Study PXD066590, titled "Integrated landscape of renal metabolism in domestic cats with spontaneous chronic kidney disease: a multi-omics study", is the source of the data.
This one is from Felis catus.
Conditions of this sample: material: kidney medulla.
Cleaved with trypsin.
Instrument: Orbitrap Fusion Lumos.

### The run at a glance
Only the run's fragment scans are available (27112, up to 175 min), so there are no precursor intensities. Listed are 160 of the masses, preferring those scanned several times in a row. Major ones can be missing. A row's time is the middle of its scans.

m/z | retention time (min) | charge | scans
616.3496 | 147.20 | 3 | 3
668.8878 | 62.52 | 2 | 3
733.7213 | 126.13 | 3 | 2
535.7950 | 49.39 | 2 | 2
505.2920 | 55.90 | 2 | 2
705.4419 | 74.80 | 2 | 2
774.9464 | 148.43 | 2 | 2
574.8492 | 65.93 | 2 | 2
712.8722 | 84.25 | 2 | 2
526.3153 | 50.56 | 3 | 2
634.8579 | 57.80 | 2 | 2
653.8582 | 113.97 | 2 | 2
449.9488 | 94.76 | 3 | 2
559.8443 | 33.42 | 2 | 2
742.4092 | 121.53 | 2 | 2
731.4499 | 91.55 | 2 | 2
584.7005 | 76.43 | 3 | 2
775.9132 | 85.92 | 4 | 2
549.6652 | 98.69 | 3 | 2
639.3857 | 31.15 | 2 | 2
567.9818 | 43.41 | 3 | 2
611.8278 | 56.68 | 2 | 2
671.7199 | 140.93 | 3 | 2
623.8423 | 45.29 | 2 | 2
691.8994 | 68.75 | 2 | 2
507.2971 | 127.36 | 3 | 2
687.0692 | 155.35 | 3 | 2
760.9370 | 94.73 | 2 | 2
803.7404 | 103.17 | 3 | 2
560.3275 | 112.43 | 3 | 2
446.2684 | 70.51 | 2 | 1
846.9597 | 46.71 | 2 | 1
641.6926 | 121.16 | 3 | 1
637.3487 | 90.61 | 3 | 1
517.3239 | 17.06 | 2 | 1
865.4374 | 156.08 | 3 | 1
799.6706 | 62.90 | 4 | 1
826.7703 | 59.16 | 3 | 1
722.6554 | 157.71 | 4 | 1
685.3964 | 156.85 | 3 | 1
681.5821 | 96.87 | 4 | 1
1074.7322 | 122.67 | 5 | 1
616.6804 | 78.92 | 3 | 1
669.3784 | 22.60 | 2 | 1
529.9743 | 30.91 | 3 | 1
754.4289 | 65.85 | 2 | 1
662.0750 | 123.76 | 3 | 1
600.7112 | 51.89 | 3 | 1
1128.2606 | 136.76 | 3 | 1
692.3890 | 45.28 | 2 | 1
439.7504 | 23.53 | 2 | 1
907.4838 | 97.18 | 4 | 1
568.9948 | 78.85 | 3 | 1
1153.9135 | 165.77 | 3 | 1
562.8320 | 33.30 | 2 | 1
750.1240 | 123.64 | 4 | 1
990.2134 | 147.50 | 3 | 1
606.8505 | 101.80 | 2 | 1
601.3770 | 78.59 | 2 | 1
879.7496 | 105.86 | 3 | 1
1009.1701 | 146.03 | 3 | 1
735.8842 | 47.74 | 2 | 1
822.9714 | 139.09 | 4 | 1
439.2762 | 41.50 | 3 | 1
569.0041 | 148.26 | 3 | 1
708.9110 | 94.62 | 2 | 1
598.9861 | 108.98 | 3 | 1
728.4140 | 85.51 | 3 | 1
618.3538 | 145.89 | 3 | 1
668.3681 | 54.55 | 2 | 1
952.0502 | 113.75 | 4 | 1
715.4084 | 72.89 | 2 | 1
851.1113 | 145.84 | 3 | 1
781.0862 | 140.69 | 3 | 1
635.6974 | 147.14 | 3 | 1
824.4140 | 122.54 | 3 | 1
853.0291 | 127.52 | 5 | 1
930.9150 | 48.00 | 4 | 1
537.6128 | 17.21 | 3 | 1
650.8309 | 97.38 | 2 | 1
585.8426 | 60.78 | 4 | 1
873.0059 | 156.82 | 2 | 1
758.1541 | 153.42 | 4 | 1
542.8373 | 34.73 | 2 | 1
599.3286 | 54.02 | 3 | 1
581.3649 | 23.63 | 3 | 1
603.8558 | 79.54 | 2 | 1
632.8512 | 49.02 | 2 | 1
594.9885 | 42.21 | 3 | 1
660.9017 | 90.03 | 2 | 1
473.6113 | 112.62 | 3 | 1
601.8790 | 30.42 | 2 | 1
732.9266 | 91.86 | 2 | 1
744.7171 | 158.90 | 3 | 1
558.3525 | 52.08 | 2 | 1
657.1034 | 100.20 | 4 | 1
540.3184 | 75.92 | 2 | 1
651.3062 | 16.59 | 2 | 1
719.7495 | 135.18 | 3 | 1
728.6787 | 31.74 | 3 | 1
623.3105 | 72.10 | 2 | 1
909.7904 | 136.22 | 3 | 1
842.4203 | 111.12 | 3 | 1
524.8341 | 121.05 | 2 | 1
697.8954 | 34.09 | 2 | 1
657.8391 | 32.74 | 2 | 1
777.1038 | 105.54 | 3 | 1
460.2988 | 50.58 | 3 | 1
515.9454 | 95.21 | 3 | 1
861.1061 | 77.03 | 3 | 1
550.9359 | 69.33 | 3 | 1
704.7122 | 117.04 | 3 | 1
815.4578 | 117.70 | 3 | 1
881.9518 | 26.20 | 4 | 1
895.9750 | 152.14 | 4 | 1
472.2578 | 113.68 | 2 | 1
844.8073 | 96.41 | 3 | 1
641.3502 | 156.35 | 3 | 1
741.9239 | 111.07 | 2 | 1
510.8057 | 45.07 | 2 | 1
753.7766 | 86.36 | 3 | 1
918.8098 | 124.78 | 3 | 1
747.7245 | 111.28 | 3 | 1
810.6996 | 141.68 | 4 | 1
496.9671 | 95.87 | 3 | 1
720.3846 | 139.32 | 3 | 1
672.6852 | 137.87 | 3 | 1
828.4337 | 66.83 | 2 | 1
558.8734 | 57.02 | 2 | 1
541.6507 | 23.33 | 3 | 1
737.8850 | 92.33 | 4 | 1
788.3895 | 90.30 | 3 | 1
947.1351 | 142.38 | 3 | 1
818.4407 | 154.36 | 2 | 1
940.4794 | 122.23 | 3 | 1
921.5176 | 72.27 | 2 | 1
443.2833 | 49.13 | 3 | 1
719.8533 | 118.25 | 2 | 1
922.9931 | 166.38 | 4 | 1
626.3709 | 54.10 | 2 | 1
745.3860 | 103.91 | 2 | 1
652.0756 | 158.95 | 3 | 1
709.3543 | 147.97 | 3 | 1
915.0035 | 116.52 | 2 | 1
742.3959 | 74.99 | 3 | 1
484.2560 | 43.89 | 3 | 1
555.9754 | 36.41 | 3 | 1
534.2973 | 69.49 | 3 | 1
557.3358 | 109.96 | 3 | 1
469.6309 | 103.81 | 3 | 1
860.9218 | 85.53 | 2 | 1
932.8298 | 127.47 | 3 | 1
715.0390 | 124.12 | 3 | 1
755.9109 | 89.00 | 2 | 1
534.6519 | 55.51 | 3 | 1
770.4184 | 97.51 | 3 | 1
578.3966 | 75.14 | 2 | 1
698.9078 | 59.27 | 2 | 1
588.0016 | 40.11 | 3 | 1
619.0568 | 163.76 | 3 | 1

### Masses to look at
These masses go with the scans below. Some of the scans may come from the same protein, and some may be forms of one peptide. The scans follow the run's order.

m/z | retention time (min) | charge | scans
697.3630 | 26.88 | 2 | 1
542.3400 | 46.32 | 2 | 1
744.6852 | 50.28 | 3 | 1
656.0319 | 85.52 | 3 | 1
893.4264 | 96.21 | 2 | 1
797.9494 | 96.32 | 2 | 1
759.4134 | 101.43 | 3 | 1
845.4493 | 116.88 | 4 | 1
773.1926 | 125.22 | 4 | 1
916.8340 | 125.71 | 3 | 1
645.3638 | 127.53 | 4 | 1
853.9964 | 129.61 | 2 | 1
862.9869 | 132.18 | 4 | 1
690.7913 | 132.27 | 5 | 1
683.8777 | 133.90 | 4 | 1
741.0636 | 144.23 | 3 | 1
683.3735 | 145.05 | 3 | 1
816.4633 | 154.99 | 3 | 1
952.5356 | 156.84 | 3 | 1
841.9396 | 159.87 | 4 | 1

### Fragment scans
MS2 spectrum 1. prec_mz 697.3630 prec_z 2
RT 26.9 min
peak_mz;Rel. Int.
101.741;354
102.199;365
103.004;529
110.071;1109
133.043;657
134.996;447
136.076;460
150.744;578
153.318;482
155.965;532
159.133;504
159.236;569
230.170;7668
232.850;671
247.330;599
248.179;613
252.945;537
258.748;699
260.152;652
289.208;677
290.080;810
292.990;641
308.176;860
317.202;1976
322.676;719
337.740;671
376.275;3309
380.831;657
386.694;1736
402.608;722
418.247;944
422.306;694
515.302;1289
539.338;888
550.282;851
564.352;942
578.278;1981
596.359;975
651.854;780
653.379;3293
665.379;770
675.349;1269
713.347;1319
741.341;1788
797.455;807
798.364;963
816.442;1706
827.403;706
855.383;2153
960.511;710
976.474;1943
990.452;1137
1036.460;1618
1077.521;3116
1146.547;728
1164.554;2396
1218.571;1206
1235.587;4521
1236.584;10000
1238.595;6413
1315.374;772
Top hit: [+229.1629]-STC[+57.0215]YGGYK[+229.1629]
Posterior probability: 0.99
Peak assignments:
230.170 tag ion
376.275 y1
653.379 y4
1077.521 y7
855.383 b6
578.278 b3
317.202 b1
976.474 y6
741.341 b4
816.442 y5
713.347 a4
596.359 y3
798.364 b5
418.247 b2
539.338 y2
550.282 a3
289.208 a1
133.043 imm(C(cam))
136.076 imm(Y)

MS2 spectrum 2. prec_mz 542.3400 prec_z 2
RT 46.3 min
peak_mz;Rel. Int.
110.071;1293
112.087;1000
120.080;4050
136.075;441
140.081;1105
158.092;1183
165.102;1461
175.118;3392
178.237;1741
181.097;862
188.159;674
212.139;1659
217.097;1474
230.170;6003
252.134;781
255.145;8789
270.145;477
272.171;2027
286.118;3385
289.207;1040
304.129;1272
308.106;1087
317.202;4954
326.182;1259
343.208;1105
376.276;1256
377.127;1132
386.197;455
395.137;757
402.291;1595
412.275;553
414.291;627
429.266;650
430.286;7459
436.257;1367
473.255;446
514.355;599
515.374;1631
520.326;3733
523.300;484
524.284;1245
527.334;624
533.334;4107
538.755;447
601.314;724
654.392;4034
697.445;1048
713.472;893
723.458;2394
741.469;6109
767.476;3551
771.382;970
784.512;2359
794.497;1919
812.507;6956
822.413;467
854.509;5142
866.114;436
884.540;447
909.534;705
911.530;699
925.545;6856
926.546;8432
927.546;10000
Top hit: [+229.1629]-SILPTAPR
Posterior probability: 0.95
Peak assignments:
255.145 y2-NH3
430.286 b2
812.507 b6
741.469 b5
230.170 tag ion
317.202 b1
533.334 parent-H2O^2
654.392 y6
767.476 y7
175.118 y1
723.458 b5-H2O
784.512 a6
272.171 y2
794.497 b6-H2O
515.374 a3
402.291 a2
326.182 y3-NH3
524.284 y5-NH3
158.092 y1-NH3
343.208 y3
289.207 a1
112.087 imm(R-NH3)
713.472 a5
252.134 int. PTA-H2O
412.275 b2-H2O
523.300 y5-H2O
270.145 int. PTA

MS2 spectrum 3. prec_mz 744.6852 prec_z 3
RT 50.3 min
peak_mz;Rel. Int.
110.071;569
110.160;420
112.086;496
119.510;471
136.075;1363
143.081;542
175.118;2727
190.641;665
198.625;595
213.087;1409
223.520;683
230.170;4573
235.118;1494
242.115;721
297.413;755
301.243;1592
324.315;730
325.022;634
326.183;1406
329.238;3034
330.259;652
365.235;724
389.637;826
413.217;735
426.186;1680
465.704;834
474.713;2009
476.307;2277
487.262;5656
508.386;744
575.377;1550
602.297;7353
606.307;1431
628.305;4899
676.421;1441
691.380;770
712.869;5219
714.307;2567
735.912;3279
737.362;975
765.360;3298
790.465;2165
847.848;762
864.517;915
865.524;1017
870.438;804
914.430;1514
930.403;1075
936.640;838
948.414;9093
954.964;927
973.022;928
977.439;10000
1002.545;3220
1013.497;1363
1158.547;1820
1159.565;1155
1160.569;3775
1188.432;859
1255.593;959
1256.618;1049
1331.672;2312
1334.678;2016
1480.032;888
Top hit: [+229.1629]-GAEDYPDPPIPHSYSSDR
Posterior probability: 0.99
Peak assignments:
977.439 b7
948.414 y8
602.297 b4
628.305 y11^2
230.170 tag ion
765.360 b5
175.118 y1
714.307 y6
474.713 y8^2
1158.547 y10
426.186 y7^2
235.118 int. PH
213.087 int. PD
136.075 imm(Y)
930.403 y8-H2O
737.362 a5
1255.593 y11
465.704 y8-H2O^2
110.071 imm(H)
112.086 imm(R-NH3)

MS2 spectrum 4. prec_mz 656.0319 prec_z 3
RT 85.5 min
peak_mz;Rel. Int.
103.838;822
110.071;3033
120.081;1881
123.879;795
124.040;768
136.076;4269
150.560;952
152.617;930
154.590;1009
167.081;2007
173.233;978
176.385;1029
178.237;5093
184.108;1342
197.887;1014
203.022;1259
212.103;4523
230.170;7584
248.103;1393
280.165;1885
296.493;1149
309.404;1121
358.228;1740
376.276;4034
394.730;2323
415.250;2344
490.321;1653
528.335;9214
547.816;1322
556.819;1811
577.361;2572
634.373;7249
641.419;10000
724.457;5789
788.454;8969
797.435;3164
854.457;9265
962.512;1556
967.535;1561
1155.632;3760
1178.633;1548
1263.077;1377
Top hit: [+229.1629]-GQILM[+15.9949]PNIGYGSNK[+229.1629]
Posterior probability: 0.98
Peak assignments:
641.419 b4
854.457 y6
528.335 b3
788.454 b5
230.170 tag ion
634.373 y4
724.457 b5-CH4SO
212.103 int. PN
136.076 imm(Y)
376.276 y1
797.435 y5
415.250 b2
490.321 y2
967.535 y7
1178.633 y9
184.108 int. PN-CO

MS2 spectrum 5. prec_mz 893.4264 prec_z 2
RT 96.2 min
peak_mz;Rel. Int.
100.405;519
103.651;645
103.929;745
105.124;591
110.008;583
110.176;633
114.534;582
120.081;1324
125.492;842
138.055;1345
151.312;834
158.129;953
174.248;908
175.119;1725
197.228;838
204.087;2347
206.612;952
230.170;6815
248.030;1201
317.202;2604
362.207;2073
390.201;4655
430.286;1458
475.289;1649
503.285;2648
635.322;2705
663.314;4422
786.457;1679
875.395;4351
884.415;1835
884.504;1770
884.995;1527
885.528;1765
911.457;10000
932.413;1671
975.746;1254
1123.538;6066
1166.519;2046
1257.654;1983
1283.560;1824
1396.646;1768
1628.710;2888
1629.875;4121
Top hit: [+229.1629]-C[+57.0215]LC[+57.0215]PDGFSLSSTGR
Posterior probability: 0.99
Peak assignments:
911.457 y9
230.170 tag ion
1123.538 y11
390.201 b1
663.314 b3
875.395 b5
635.322 a3
503.285 b2
362.207 a1
1166.519 b8
884.415 parent-H2O^2
1283.560 y12
1396.646 y13
175.119 y1
932.413 b6
475.289 a2
120.081 imm(F)

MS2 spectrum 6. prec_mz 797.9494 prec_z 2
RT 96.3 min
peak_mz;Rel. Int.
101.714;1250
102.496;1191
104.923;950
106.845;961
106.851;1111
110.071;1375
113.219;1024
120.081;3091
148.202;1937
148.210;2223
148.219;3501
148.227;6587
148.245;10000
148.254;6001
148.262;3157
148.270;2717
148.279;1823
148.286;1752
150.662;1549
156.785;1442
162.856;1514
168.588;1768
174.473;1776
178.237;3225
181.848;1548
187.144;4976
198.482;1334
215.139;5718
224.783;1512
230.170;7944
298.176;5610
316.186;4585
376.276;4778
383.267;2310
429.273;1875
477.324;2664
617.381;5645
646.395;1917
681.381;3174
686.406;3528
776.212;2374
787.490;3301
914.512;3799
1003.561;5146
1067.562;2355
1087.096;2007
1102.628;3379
Top hit: TLTIVDTGIGM[+15.9949]TK[+229.1629]
Posterior probability: 0.50
Could also be: TLTLVDTGIGM[+15.9949]TK[+229.1629] (0.50)
The I/L forms fit the peaks equally well.
Peak assignments, assuming the first:
230.170 tag ion
215.139 b2
617.381 y4-CH4SO
298.176 b3-H2O
1003.561 y8-CH4SO
187.144 a2
376.276 y1
316.186 b3
914.512 b9
1102.628 y9-CH4SO
787.490 y6-CH4SO
681.381 y4
477.324 y2
1067.562 y8
429.273 b4

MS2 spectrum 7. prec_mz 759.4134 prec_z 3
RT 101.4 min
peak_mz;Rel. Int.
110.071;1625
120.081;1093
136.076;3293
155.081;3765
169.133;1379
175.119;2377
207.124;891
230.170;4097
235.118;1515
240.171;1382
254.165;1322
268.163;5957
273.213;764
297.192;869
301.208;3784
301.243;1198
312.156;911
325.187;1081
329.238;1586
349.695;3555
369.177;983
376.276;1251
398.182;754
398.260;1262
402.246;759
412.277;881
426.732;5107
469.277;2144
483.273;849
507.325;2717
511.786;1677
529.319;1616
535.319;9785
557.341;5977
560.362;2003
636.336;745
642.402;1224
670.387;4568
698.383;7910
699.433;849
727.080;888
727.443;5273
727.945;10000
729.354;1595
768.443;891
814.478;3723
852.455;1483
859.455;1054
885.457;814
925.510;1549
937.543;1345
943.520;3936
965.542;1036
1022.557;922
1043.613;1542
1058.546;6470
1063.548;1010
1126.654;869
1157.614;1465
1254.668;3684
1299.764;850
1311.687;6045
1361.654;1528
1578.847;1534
Top hit: [+229.1629]-APHYPGIGPVDESGIPTAIR
Posterior probability: 0.99
Peak assignments:
535.319 b3
698.383 b4
1058.546 y10
1311.687 y13
557.341 y5
268.163 b3^2
727.443 y7
426.732 b6^2
670.387 a4
230.170 tag ion
943.520 y9
301.208 b1
155.081 int. PG
814.478 y8
1254.668 y12
349.695 b4^2
136.076 imm(Y)
507.325 a3
175.119 y1
511.786 b8^2
110.071 imm(H)
925.510 y9-H2O
1578.847 y16
235.118 int. PH
852.455 b6
1157.614 y11
937.543 a7
398.260 b2
325.187 int. PGIG
965.542 b7
369.177 int. GPVD
1022.557 b8
312.156 int. PVD
207.124 int. PH-CO
483.273 b7^2
273.213 a1
398.182 int. PHY

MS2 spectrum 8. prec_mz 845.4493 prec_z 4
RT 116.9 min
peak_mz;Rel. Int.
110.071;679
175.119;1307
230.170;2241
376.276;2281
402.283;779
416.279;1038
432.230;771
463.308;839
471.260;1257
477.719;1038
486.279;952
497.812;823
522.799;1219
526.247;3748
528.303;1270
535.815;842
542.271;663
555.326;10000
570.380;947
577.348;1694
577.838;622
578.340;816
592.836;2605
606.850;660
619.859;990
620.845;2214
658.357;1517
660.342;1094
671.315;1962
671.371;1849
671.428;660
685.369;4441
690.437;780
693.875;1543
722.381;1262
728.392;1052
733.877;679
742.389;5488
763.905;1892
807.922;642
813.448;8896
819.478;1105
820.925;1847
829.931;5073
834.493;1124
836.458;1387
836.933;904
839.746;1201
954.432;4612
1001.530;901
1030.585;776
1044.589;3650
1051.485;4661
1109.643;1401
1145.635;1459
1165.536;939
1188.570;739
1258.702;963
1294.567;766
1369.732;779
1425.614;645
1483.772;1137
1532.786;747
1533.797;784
Top hit: [+229.1629]-IVQTYHVNMAGTNPYTTITPQEINSK[+229.1629]
Posterior probability: 0.99
Peak assignments:
829.931 b13^2
1044.589 y7
592.836 b8^2
376.276 y1
230.170 tag ion
763.905 b12-H2O^2
820.925 b13-H2O^2
577.348 y3
693.875 b10^2
658.357 b9^2
1145.635 y8
722.381 b11^2
522.799 y7^2
834.493 b5
819.478 y5
486.279 b6^2
570.380 b3
535.815 b7^2
463.308 y2
690.437 y4
110.071 imm(H)
671.428 b4
Probable second peptide in the scan: [+229.1629]-SDIDEIVLVGGSTR/2 at m/z 845.46, with y1 175.119, b2 432.230, b4 660.342, b7 1001.530, y10 1030.585, y12 1258.702

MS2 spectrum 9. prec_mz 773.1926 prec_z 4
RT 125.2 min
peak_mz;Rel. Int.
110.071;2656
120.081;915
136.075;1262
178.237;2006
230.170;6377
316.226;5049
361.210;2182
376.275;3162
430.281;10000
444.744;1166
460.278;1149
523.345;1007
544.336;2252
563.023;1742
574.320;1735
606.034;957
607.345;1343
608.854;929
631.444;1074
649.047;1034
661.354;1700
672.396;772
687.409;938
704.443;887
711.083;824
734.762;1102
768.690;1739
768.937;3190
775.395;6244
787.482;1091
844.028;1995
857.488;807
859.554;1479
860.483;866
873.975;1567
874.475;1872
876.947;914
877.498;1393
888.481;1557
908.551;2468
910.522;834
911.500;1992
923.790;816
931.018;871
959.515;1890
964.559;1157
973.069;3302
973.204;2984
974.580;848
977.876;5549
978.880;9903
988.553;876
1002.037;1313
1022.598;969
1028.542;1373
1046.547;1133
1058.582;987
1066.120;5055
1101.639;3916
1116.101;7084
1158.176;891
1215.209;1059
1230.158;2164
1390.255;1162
Top hit: [+229.1629]-MVNSNLASVEELK[+229.1629]EIDVEVRK[+229.1629]
Posterior probability: 0.99
Peak assignments:
430.281 y5^2
1116.101 b16^2
230.170 tag ion
775.395 b5
1066.120 y14^2
316.226 y3^2
1101.639 y15^2
973.069 y12^2
768.937 parent-NH3^4
376.275 y1
908.551 y11^2
544.336 y7^2
361.210 b1
1230.158 b18^2
844.028 y10^2
959.515 b7
563.023 y10^3
768.690 parent-H2O^4
574.320 b3
661.354 b4
888.481 b6
859.554 y5
877.498 y19^3
1028.542 b8-H2O
1002.037 b14^2
964.559 y12-NH3^2
460.278 b2
1046.547 b8
734.762 y15^3
787.482 y9^2
631.444 y3
1215.209 y17^2
649.047 y12^3
1058.582 b15^2
1022.598 y13^2
606.034 y11^3
608.854 y8^2
1158.176 y16^2
860.483 a6
974.580 y6
910.522 y20^3
711.083 y14^3

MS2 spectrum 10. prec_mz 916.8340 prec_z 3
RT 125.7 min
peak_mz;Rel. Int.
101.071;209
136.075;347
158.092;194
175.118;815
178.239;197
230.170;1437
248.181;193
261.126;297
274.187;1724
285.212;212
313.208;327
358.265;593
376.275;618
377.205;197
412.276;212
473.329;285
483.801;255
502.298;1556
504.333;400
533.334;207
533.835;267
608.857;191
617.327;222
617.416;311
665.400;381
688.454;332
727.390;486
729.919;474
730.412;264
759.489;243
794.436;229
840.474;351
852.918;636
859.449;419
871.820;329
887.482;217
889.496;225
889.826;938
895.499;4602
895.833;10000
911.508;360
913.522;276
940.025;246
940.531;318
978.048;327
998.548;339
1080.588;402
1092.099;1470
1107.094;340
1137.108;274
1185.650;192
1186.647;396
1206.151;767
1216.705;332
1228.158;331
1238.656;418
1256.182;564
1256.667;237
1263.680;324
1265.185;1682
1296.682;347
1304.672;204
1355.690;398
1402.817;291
Top hit: [+229.1629]-M[+15.9949]VNSNLASVEELK[+229.1629]EIDVEVR
Posterior probability: 0.99
Peak assignments:
895.833 parent-CH4SO^3 isotope
895.499 parent-CH4SO^3
274.187 y2
502.298 y4
230.170 tag ion
175.118 y1
727.390 b5-CH4SO
729.919 y10^2
859.449 y7
1355.690 b11-CH4SO
1186.647 y19^2
665.400 y9^2
911.508 b7-CH4SO
840.474 b6-CH4SO
998.548 b8-CH4SO
1216.705 y8
1137.108 y18^2
730.412 y6
794.436 y11^2
617.327 y5
887.482 y13^2
412.276 b2-CH4SO
377.205 b1
158.092 y1-NH3
608.857 y8^2

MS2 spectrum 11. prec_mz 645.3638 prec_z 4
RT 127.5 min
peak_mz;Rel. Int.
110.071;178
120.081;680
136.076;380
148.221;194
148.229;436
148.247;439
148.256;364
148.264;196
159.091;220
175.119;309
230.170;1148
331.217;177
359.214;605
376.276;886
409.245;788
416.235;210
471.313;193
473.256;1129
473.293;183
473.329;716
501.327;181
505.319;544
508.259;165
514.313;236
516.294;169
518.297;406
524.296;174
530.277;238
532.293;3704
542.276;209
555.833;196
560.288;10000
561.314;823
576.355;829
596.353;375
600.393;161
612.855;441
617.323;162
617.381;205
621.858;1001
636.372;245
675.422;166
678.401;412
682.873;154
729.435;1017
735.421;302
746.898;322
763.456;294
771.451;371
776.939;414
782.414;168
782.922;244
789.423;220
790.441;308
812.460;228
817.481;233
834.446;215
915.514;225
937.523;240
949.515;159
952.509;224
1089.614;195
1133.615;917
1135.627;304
Top hit: [+229.1629]-K[+229.1629]DDPLTNLNTAFDVAEK[+229.1629]
Posterior probability: 0.99
Peak assignments:
230.170 tag ion
621.858 b7^2
376.276 y1
576.355 y3
409.245 b3^2
120.081 imm(F)
505.319 y2
612.855 b7-H2O^2
776.939 b10-H2O^2
678.401 b8^2
735.421 b9^2
937.523 y6
514.313 b5^2
817.481 b3
812.460 b11-H2O^2
952.509 b13^2
555.833 b6-H2O^2
675.422 y4

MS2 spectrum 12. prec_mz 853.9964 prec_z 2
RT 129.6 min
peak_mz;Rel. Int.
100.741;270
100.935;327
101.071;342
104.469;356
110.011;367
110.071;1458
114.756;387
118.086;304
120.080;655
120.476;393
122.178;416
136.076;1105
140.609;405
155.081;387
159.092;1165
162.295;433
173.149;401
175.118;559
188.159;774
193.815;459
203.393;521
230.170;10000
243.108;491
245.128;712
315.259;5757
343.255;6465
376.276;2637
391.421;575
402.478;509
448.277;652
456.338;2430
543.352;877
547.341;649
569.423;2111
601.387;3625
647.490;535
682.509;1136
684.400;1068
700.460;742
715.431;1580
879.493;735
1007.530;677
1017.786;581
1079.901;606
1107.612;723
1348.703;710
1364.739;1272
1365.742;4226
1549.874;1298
Top hit: [+229.1629]-IPFIEYNPQK[+229.1629]
Posterior probability: 0.95
Peak assignments:
230.170 tag ion
343.255 b1
315.259 a1
601.387 y3
376.276 y1
715.431 y4
1364.739 y9
136.076 imm(Y)
700.460 b4
1007.530 y6
120.080 imm(F)
101.071 imm(Q)

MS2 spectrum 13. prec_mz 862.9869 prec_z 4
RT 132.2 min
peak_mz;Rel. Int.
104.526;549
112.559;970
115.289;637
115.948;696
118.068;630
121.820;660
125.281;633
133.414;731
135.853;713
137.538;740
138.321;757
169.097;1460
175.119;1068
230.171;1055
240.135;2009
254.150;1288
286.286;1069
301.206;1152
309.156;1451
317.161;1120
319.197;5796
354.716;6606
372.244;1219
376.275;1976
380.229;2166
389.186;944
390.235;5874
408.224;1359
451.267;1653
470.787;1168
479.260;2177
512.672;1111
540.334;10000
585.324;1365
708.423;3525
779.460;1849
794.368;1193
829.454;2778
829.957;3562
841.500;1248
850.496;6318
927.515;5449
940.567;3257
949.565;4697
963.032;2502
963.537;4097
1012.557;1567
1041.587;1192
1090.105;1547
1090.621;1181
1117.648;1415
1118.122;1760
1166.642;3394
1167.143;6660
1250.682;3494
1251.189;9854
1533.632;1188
Top hit: [+229.1629]-AAPAPAAAVPAPGPGVAPVPTGVFTDVPVSNIRR
Posterior probability: 0.90
Peak assignments:
540.334 b4
1251.189 y25^2 isotope
1167.143 y23^2 isotope
850.496 b8
927.515 y17^2
949.565 b9
963.537 y18^2 isotope
829.957 y15^2 isotope
708.423 b6
1250.682 y25^2
1166.642 y23^2
940.567 y8
829.454 y15^2
963.032 y18^2
479.260 int. PAPAAA
240.135 int. APA
779.460 b7
1118.122 y22^2
1012.557 y19^2
169.097 int. AP
309.156 int. PGPG
1117.648 b11
408.224 int. PAPAA
254.150 int. PGV
841.500 y7
372.244 b2
470.787 y8^2
301.206 b1
175.119 y1
230.171 tag ion

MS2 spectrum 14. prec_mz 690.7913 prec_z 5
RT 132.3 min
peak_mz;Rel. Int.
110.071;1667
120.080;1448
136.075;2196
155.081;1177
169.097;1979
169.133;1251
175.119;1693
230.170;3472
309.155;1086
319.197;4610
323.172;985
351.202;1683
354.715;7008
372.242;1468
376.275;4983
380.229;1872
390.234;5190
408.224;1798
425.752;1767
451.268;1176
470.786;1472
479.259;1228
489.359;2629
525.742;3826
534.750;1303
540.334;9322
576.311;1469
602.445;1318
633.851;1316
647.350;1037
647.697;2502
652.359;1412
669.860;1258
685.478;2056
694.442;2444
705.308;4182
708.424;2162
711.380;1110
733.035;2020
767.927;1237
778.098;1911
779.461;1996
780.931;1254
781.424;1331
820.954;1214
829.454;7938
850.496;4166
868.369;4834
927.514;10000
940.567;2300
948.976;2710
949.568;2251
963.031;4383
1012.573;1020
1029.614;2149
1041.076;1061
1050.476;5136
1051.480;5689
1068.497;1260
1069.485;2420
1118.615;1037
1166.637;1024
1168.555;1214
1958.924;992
Top hit: [+229.1629]-AAPAPAAAVPAPGPGVAPVPTGVFTDVPVSNIRR picked at isotope +1
Posterior probability: 0.90
Peak assignments:
927.514 y17^2
540.334 b4
829.454 y15^2
963.031 y18^2
850.496 b8
230.170 tag ion
940.567 y8
949.568 b9
708.424 b6
779.461 b7
778.098 y23^3
408.224 int. PAPAA
175.119 y1
470.786 y8^2
372.242 b2
120.080 imm(F)
652.359 y11^2
780.931 y14^2
479.259 int. PAPAAA
309.155 int. PGPG
1041.076 y20^2
1166.637 y23^2
1012.573 y19^2
323.172 int. PAPG

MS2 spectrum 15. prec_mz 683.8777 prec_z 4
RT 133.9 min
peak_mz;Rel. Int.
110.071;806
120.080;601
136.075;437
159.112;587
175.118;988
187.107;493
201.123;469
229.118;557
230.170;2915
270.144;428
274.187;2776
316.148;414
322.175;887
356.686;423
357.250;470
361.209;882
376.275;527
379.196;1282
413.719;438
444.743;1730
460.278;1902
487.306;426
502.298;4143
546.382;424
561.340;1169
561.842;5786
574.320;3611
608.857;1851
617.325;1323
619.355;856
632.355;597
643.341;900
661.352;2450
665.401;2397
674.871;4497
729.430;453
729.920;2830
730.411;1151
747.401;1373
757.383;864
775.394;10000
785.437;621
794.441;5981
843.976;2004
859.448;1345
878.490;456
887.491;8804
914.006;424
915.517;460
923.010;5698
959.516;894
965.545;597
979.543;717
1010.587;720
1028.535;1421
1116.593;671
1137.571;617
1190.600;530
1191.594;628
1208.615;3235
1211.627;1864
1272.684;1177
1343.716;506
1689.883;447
Against scan 10, this peptide measures about 16.00 Da lighter. The peaks in common include scan 10's y5, y6, y7, y8^2, y9^2, y10^2, y11^2 and y13^2. Shifted by that mass: that scan's b1 to 361.209.
Top hit: [+229.1629]-MVNSNLASVEELK[+229.1629]EIDVEVR
Posterior probability: 0.99
Peak assignments:
775.394 b5
887.491 y13^2
794.441 y11^2
923.010 y14^2
502.298 y4
574.320 b3
230.170 tag ion
729.920 y10^2
274.187 y2
661.352 b4
665.401 y9^2
843.976 y12^2
460.278 b2
608.857 y8^2
1028.535 b8-H2O
747.401 a5
859.448 y7
617.325 y5
730.411 y6
175.118 y1
643.341 b4-H2O
959.516 b7
361.209 b1
757.383 b5-H2O
979.543 y15^2
785.437 y11-H2O^2
159.112 int. SV-CO
229.118 int. VE
187.107 int. SV
201.123 int. VE-CO
878.490 y13-H2O^2
729.430 int. EELK[+229.1629]
487.306 int. K[+229.1629]E
914.006 y14-H2O^2
316.148 int. SVE

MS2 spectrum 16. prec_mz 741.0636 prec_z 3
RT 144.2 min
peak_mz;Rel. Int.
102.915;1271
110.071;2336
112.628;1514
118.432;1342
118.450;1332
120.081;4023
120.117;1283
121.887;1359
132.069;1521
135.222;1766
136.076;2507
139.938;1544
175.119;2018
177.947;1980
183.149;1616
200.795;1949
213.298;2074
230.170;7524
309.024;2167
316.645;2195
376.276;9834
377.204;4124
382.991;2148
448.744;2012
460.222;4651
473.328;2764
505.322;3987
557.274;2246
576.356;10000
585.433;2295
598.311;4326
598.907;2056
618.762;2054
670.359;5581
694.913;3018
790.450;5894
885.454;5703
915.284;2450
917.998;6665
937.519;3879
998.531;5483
Against scan 11, the neutral mass is about 357.26 Da lighter. The peaks in common include that scan's y1, y2, y3 and y6. Moved by the same mass: scan 11's b3 to 460.222 (b2 here).
Top hit: [+229.1629]-DDPLTNLNTAFDVAEK[+229.1629]
Posterior probability: 0.99
Peak assignments:
576.356 y3
376.276 y1
230.170 tag ion
790.450 y5
885.454 b6
670.359 b4
998.531 b7
460.222 b2
120.081 imm(F)
505.322 y2
937.519 y6
557.274 b3

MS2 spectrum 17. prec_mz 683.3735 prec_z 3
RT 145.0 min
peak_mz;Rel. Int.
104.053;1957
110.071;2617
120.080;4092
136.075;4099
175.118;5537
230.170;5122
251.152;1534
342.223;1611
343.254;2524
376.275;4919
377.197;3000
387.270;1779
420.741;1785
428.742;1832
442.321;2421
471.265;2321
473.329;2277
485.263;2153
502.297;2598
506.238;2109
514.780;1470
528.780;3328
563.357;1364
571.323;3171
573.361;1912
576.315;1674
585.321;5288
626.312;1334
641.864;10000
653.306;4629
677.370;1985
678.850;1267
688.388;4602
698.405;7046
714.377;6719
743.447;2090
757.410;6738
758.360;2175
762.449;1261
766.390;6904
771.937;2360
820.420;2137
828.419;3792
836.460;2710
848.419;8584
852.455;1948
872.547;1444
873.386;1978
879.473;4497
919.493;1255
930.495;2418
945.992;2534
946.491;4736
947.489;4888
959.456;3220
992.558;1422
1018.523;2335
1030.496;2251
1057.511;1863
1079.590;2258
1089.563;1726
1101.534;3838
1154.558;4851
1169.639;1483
Top hit: [+229.1629]-DRPIEESLLLFEAMR
Posterior probability: 0.99
Peak assignments:
641.864 b9^2
698.405 b10^2
766.390 y6
175.118 y1
585.321 b8^2
230.170 tag ion
653.306 y5
879.473 y7
120.080 imm(F)
528.780 b7^2
377.197 y3
836.460 b12^2
771.937 b11^2
1079.590 y9
485.263 b6^2
506.238 y4
677.370 parent-H2O^3
104.053 imm(M)
852.455 y14^2
420.741 b5^2
576.315 b8-H2O^2
251.152 b2^2
1169.639 b8
992.558 y8

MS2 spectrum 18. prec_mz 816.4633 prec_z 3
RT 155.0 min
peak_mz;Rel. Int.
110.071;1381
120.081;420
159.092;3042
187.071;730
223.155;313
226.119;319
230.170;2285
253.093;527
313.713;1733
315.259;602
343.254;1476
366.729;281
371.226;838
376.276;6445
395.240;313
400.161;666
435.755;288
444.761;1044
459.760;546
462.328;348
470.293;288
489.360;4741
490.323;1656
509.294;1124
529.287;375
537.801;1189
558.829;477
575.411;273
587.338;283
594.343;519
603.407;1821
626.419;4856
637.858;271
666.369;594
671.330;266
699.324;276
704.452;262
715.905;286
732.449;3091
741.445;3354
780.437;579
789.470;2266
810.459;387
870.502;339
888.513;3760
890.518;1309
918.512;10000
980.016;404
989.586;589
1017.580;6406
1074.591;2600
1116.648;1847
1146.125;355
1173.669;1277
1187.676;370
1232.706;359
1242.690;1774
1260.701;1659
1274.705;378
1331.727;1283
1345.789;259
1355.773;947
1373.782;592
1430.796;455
Top hit: [+229.1629]-LFLEGEVVGSLWFDHIK[+229.1629]
Posterior probability: 0.99
Peak assignments:
918.512 b6
376.276 y1
1017.580 b7
626.419 y3
489.360 y2
888.513 y5
741.445 y4
732.449 b4
159.092 imm(W)
1074.591 y6
230.170 tag ion
789.470 b5
1116.648 b8
603.407 b3
1242.690 b10-H2O
313.713 y3^2
1260.701 b10
490.323 b2
343.254 b1
110.071 imm(H)
890.518 a6
1331.727 y9
1173.669 b9
537.801 y6^2
444.761 y5^2
1355.773 b11-H2O
371.226 y4^2
187.071 int. EG
400.161 int. FDH
315.259 a1
666.369 y9^2
1373.782 b11
989.586 a7
253.093 int. DH
594.343 y7^2
1430.796 y10
120.081 imm(F)
980.016 b15^2
810.459 parent-H2O^3
1274.705 y8
529.287 y6-NH3^2
1187.676 y7
1232.706 a10
462.328 a2
870.502 y5-H2O
435.755 y5-H2O^2
715.905 y10^2
575.411 a3
637.858 y8^2
704.452 a4
1345.789 a11

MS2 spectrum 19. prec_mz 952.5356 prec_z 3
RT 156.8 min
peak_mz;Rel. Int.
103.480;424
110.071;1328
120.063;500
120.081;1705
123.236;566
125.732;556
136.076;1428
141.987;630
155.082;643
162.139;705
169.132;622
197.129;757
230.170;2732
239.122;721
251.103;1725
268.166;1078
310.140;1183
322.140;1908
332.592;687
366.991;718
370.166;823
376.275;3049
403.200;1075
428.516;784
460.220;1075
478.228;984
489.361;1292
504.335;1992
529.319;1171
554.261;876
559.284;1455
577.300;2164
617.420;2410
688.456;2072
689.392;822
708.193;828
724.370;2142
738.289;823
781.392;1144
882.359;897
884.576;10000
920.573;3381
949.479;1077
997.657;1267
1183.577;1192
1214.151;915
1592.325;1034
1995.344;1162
Top hit: SYAVVGVPPDIMGIGPAYAIPVALQK[+229.1629]
Posterior probability: 0.80
Could also be: SYAVGVVPPDIMGIGPAYAIPVALQK[+229.1629] (0.10)
The order of two neighbouring residues is in doubt.
Peak assignments, assuming the first:
884.576 y6
376.275 y1
230.170 tag ion
617.420 y3
577.300 b6
688.456 y4
504.335 y2
322.140 b3
251.103 b2
559.284 b6-H2O
136.076 imm(Y)
997.657 y7
310.140 int. PPD
268.166 int. IGP
403.200 b4-H2O
554.261 int. PPDIM
197.129 int. VP
155.082 int. GP
169.132 int. VP-CO

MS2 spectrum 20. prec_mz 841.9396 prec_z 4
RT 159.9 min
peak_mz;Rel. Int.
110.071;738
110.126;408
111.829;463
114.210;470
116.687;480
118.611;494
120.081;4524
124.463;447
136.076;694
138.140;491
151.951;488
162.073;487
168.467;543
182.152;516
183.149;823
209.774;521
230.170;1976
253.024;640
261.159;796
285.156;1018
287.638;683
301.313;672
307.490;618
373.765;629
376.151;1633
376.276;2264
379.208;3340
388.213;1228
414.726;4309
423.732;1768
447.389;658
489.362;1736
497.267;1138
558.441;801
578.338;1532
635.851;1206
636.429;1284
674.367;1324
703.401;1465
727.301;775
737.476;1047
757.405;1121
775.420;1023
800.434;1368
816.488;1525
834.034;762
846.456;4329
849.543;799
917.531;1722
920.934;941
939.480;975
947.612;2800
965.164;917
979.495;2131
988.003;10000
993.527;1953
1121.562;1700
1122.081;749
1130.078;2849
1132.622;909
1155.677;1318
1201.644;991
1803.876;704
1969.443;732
Top hit: [+229.1629]-SPPYTAFLGNLPYDVTEDSIK[+229.1629]EFFR
Posterior probability: 0.90
Peak assignments:
988.003 y14^2
120.081 imm(F)
846.456 b6
1130.078 y17^2
979.495 y14-NH3^2
230.170 tag ion
993.527 b7
1121.562 y17-NH3^2
376.151 int. PYD
578.338 y7^2
800.434 y11^2
674.367 b4
1155.677 y7
635.851 y8^2
757.405 b5-H2O
775.420 b5
285.156 int. LGN
939.480 y13^2
261.159 int. FL
136.076 imm(Y)

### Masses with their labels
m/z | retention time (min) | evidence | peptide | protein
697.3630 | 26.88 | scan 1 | [+229.1629]-STC[+57.0215]YGGYK[+229.1629] | FBN1
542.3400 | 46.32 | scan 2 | [+229.1629]-SILPTAPR | EIF4B
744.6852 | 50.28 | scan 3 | [+229.1629]-GAEDYPDPPIPHSYSSDR | SORBS2
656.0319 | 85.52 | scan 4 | [+229.1629]-GQILM[+15.9949]PNIGYGSNK[+229.1629] | RPL32
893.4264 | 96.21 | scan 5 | [+229.1629]-C[+57.0215]LC[+57.0215]PDGFSLSSTGR | FBN1
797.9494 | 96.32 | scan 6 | TLTIVDTGIGM[+15.9949]TK[+229.1629] (I or L uncertain) | HSP90AA1
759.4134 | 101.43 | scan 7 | [+229.1629]-APHYPGIGPVDESGIPTAIR | SORBS2
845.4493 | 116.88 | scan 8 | [+229.1629]-IVQTYHVNMAGTNPYTTITPQEINSK[+229.1629] | ACTN1
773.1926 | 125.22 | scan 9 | [+229.1629]-MVNSNLASVEELK[+229.1629]EIDVEVRK[+229.1629] | PDHA1
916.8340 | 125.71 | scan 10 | [+229.1629]-M[+15.9949]VNSNLASVEELK[+229.1629]EIDVEVR | PDHA1
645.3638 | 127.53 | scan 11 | [+229.1629]-K[+229.1629]DDPLTNLNTAFDVAEK[+229.1629] | ACTN1
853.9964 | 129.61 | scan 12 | [+229.1629]-IPFIEYNPQK[+229.1629] | Sulfotransferase (A0ABI7XJ22)
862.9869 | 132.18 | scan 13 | [+229.1629]-AAPAPAAAVPAPGPGVAPVPTGVFTDVPVSNIRR | DLAT
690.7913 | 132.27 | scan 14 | [+229.1629]-AAPAPAAAVPAPGPGVAPVPTGVFTDVPVSNIRR picked at isotope +1 | DLAT
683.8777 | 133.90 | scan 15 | [+229.1629]-MVNSNLASVEELK[+229.1629]EIDVEVR | PDHA1
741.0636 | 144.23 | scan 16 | [+229.1629]-DDPLTNLNTAFDVAEK[+229.1629] | ACTN1
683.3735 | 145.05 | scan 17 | [+229.1629]-DRPIEESLLLFEAMR | QARS1
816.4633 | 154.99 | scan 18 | [+229.1629]-LFLEGEVVGSLWFDHIK[+229.1629] | Sulfotransferase (A0ABI7XJ22)
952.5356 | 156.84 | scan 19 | SYAVVGVPPDIMGIGPAYAIPVALQK[+229.1629] (uncertain) | ACAA1, if the peptide is right
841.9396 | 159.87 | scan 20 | [+229.1629]-SPPYTAFLGNLPYDVTEDSIK[+229.1629]EFFR | EIF4B

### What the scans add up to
- Scans 1 and 5: 2 peptides of Fibrillin 1 (FBN1, A0ABI7XLN5). These scans cover residues 659-666 and 2038-2051 of its 2871 residues.
- Scans 2 and 20: 2 peptides of RRM domain-containing protein (EIF4B, A0ABI8AMC7). These scans cover residues 71-78 and 93-117 of its 616 residues.
- Scans 3 and 7: 2 peptides of Sorbin and SH3 domain containing 2 (SORBS2, A0ABI7X4B2). These scans cover residues 372-391 and 1407-1424 of its 1504 residues.
- Scans 8, 11 and 16: 3 peptides of Actinin alpha 1 (ACTN1, A0ABI8AET1). These scans cover residues 198-214 and 578-603 of its 892 residues.
- Scans 9, 10 and 15: 2 peptides of Pyruvate dehydrogenase E1 component subunit alpha (PDHA1, A0ABI7VXP2). These scans cover residues 325-345 of its 391 residues.
- Scans 12 and 18: 2 peptides of Sulfotransferase (LOC101091113, A0ABI7XJ22). These scans cover residues 94-103 and 170-186 of its 308 residues.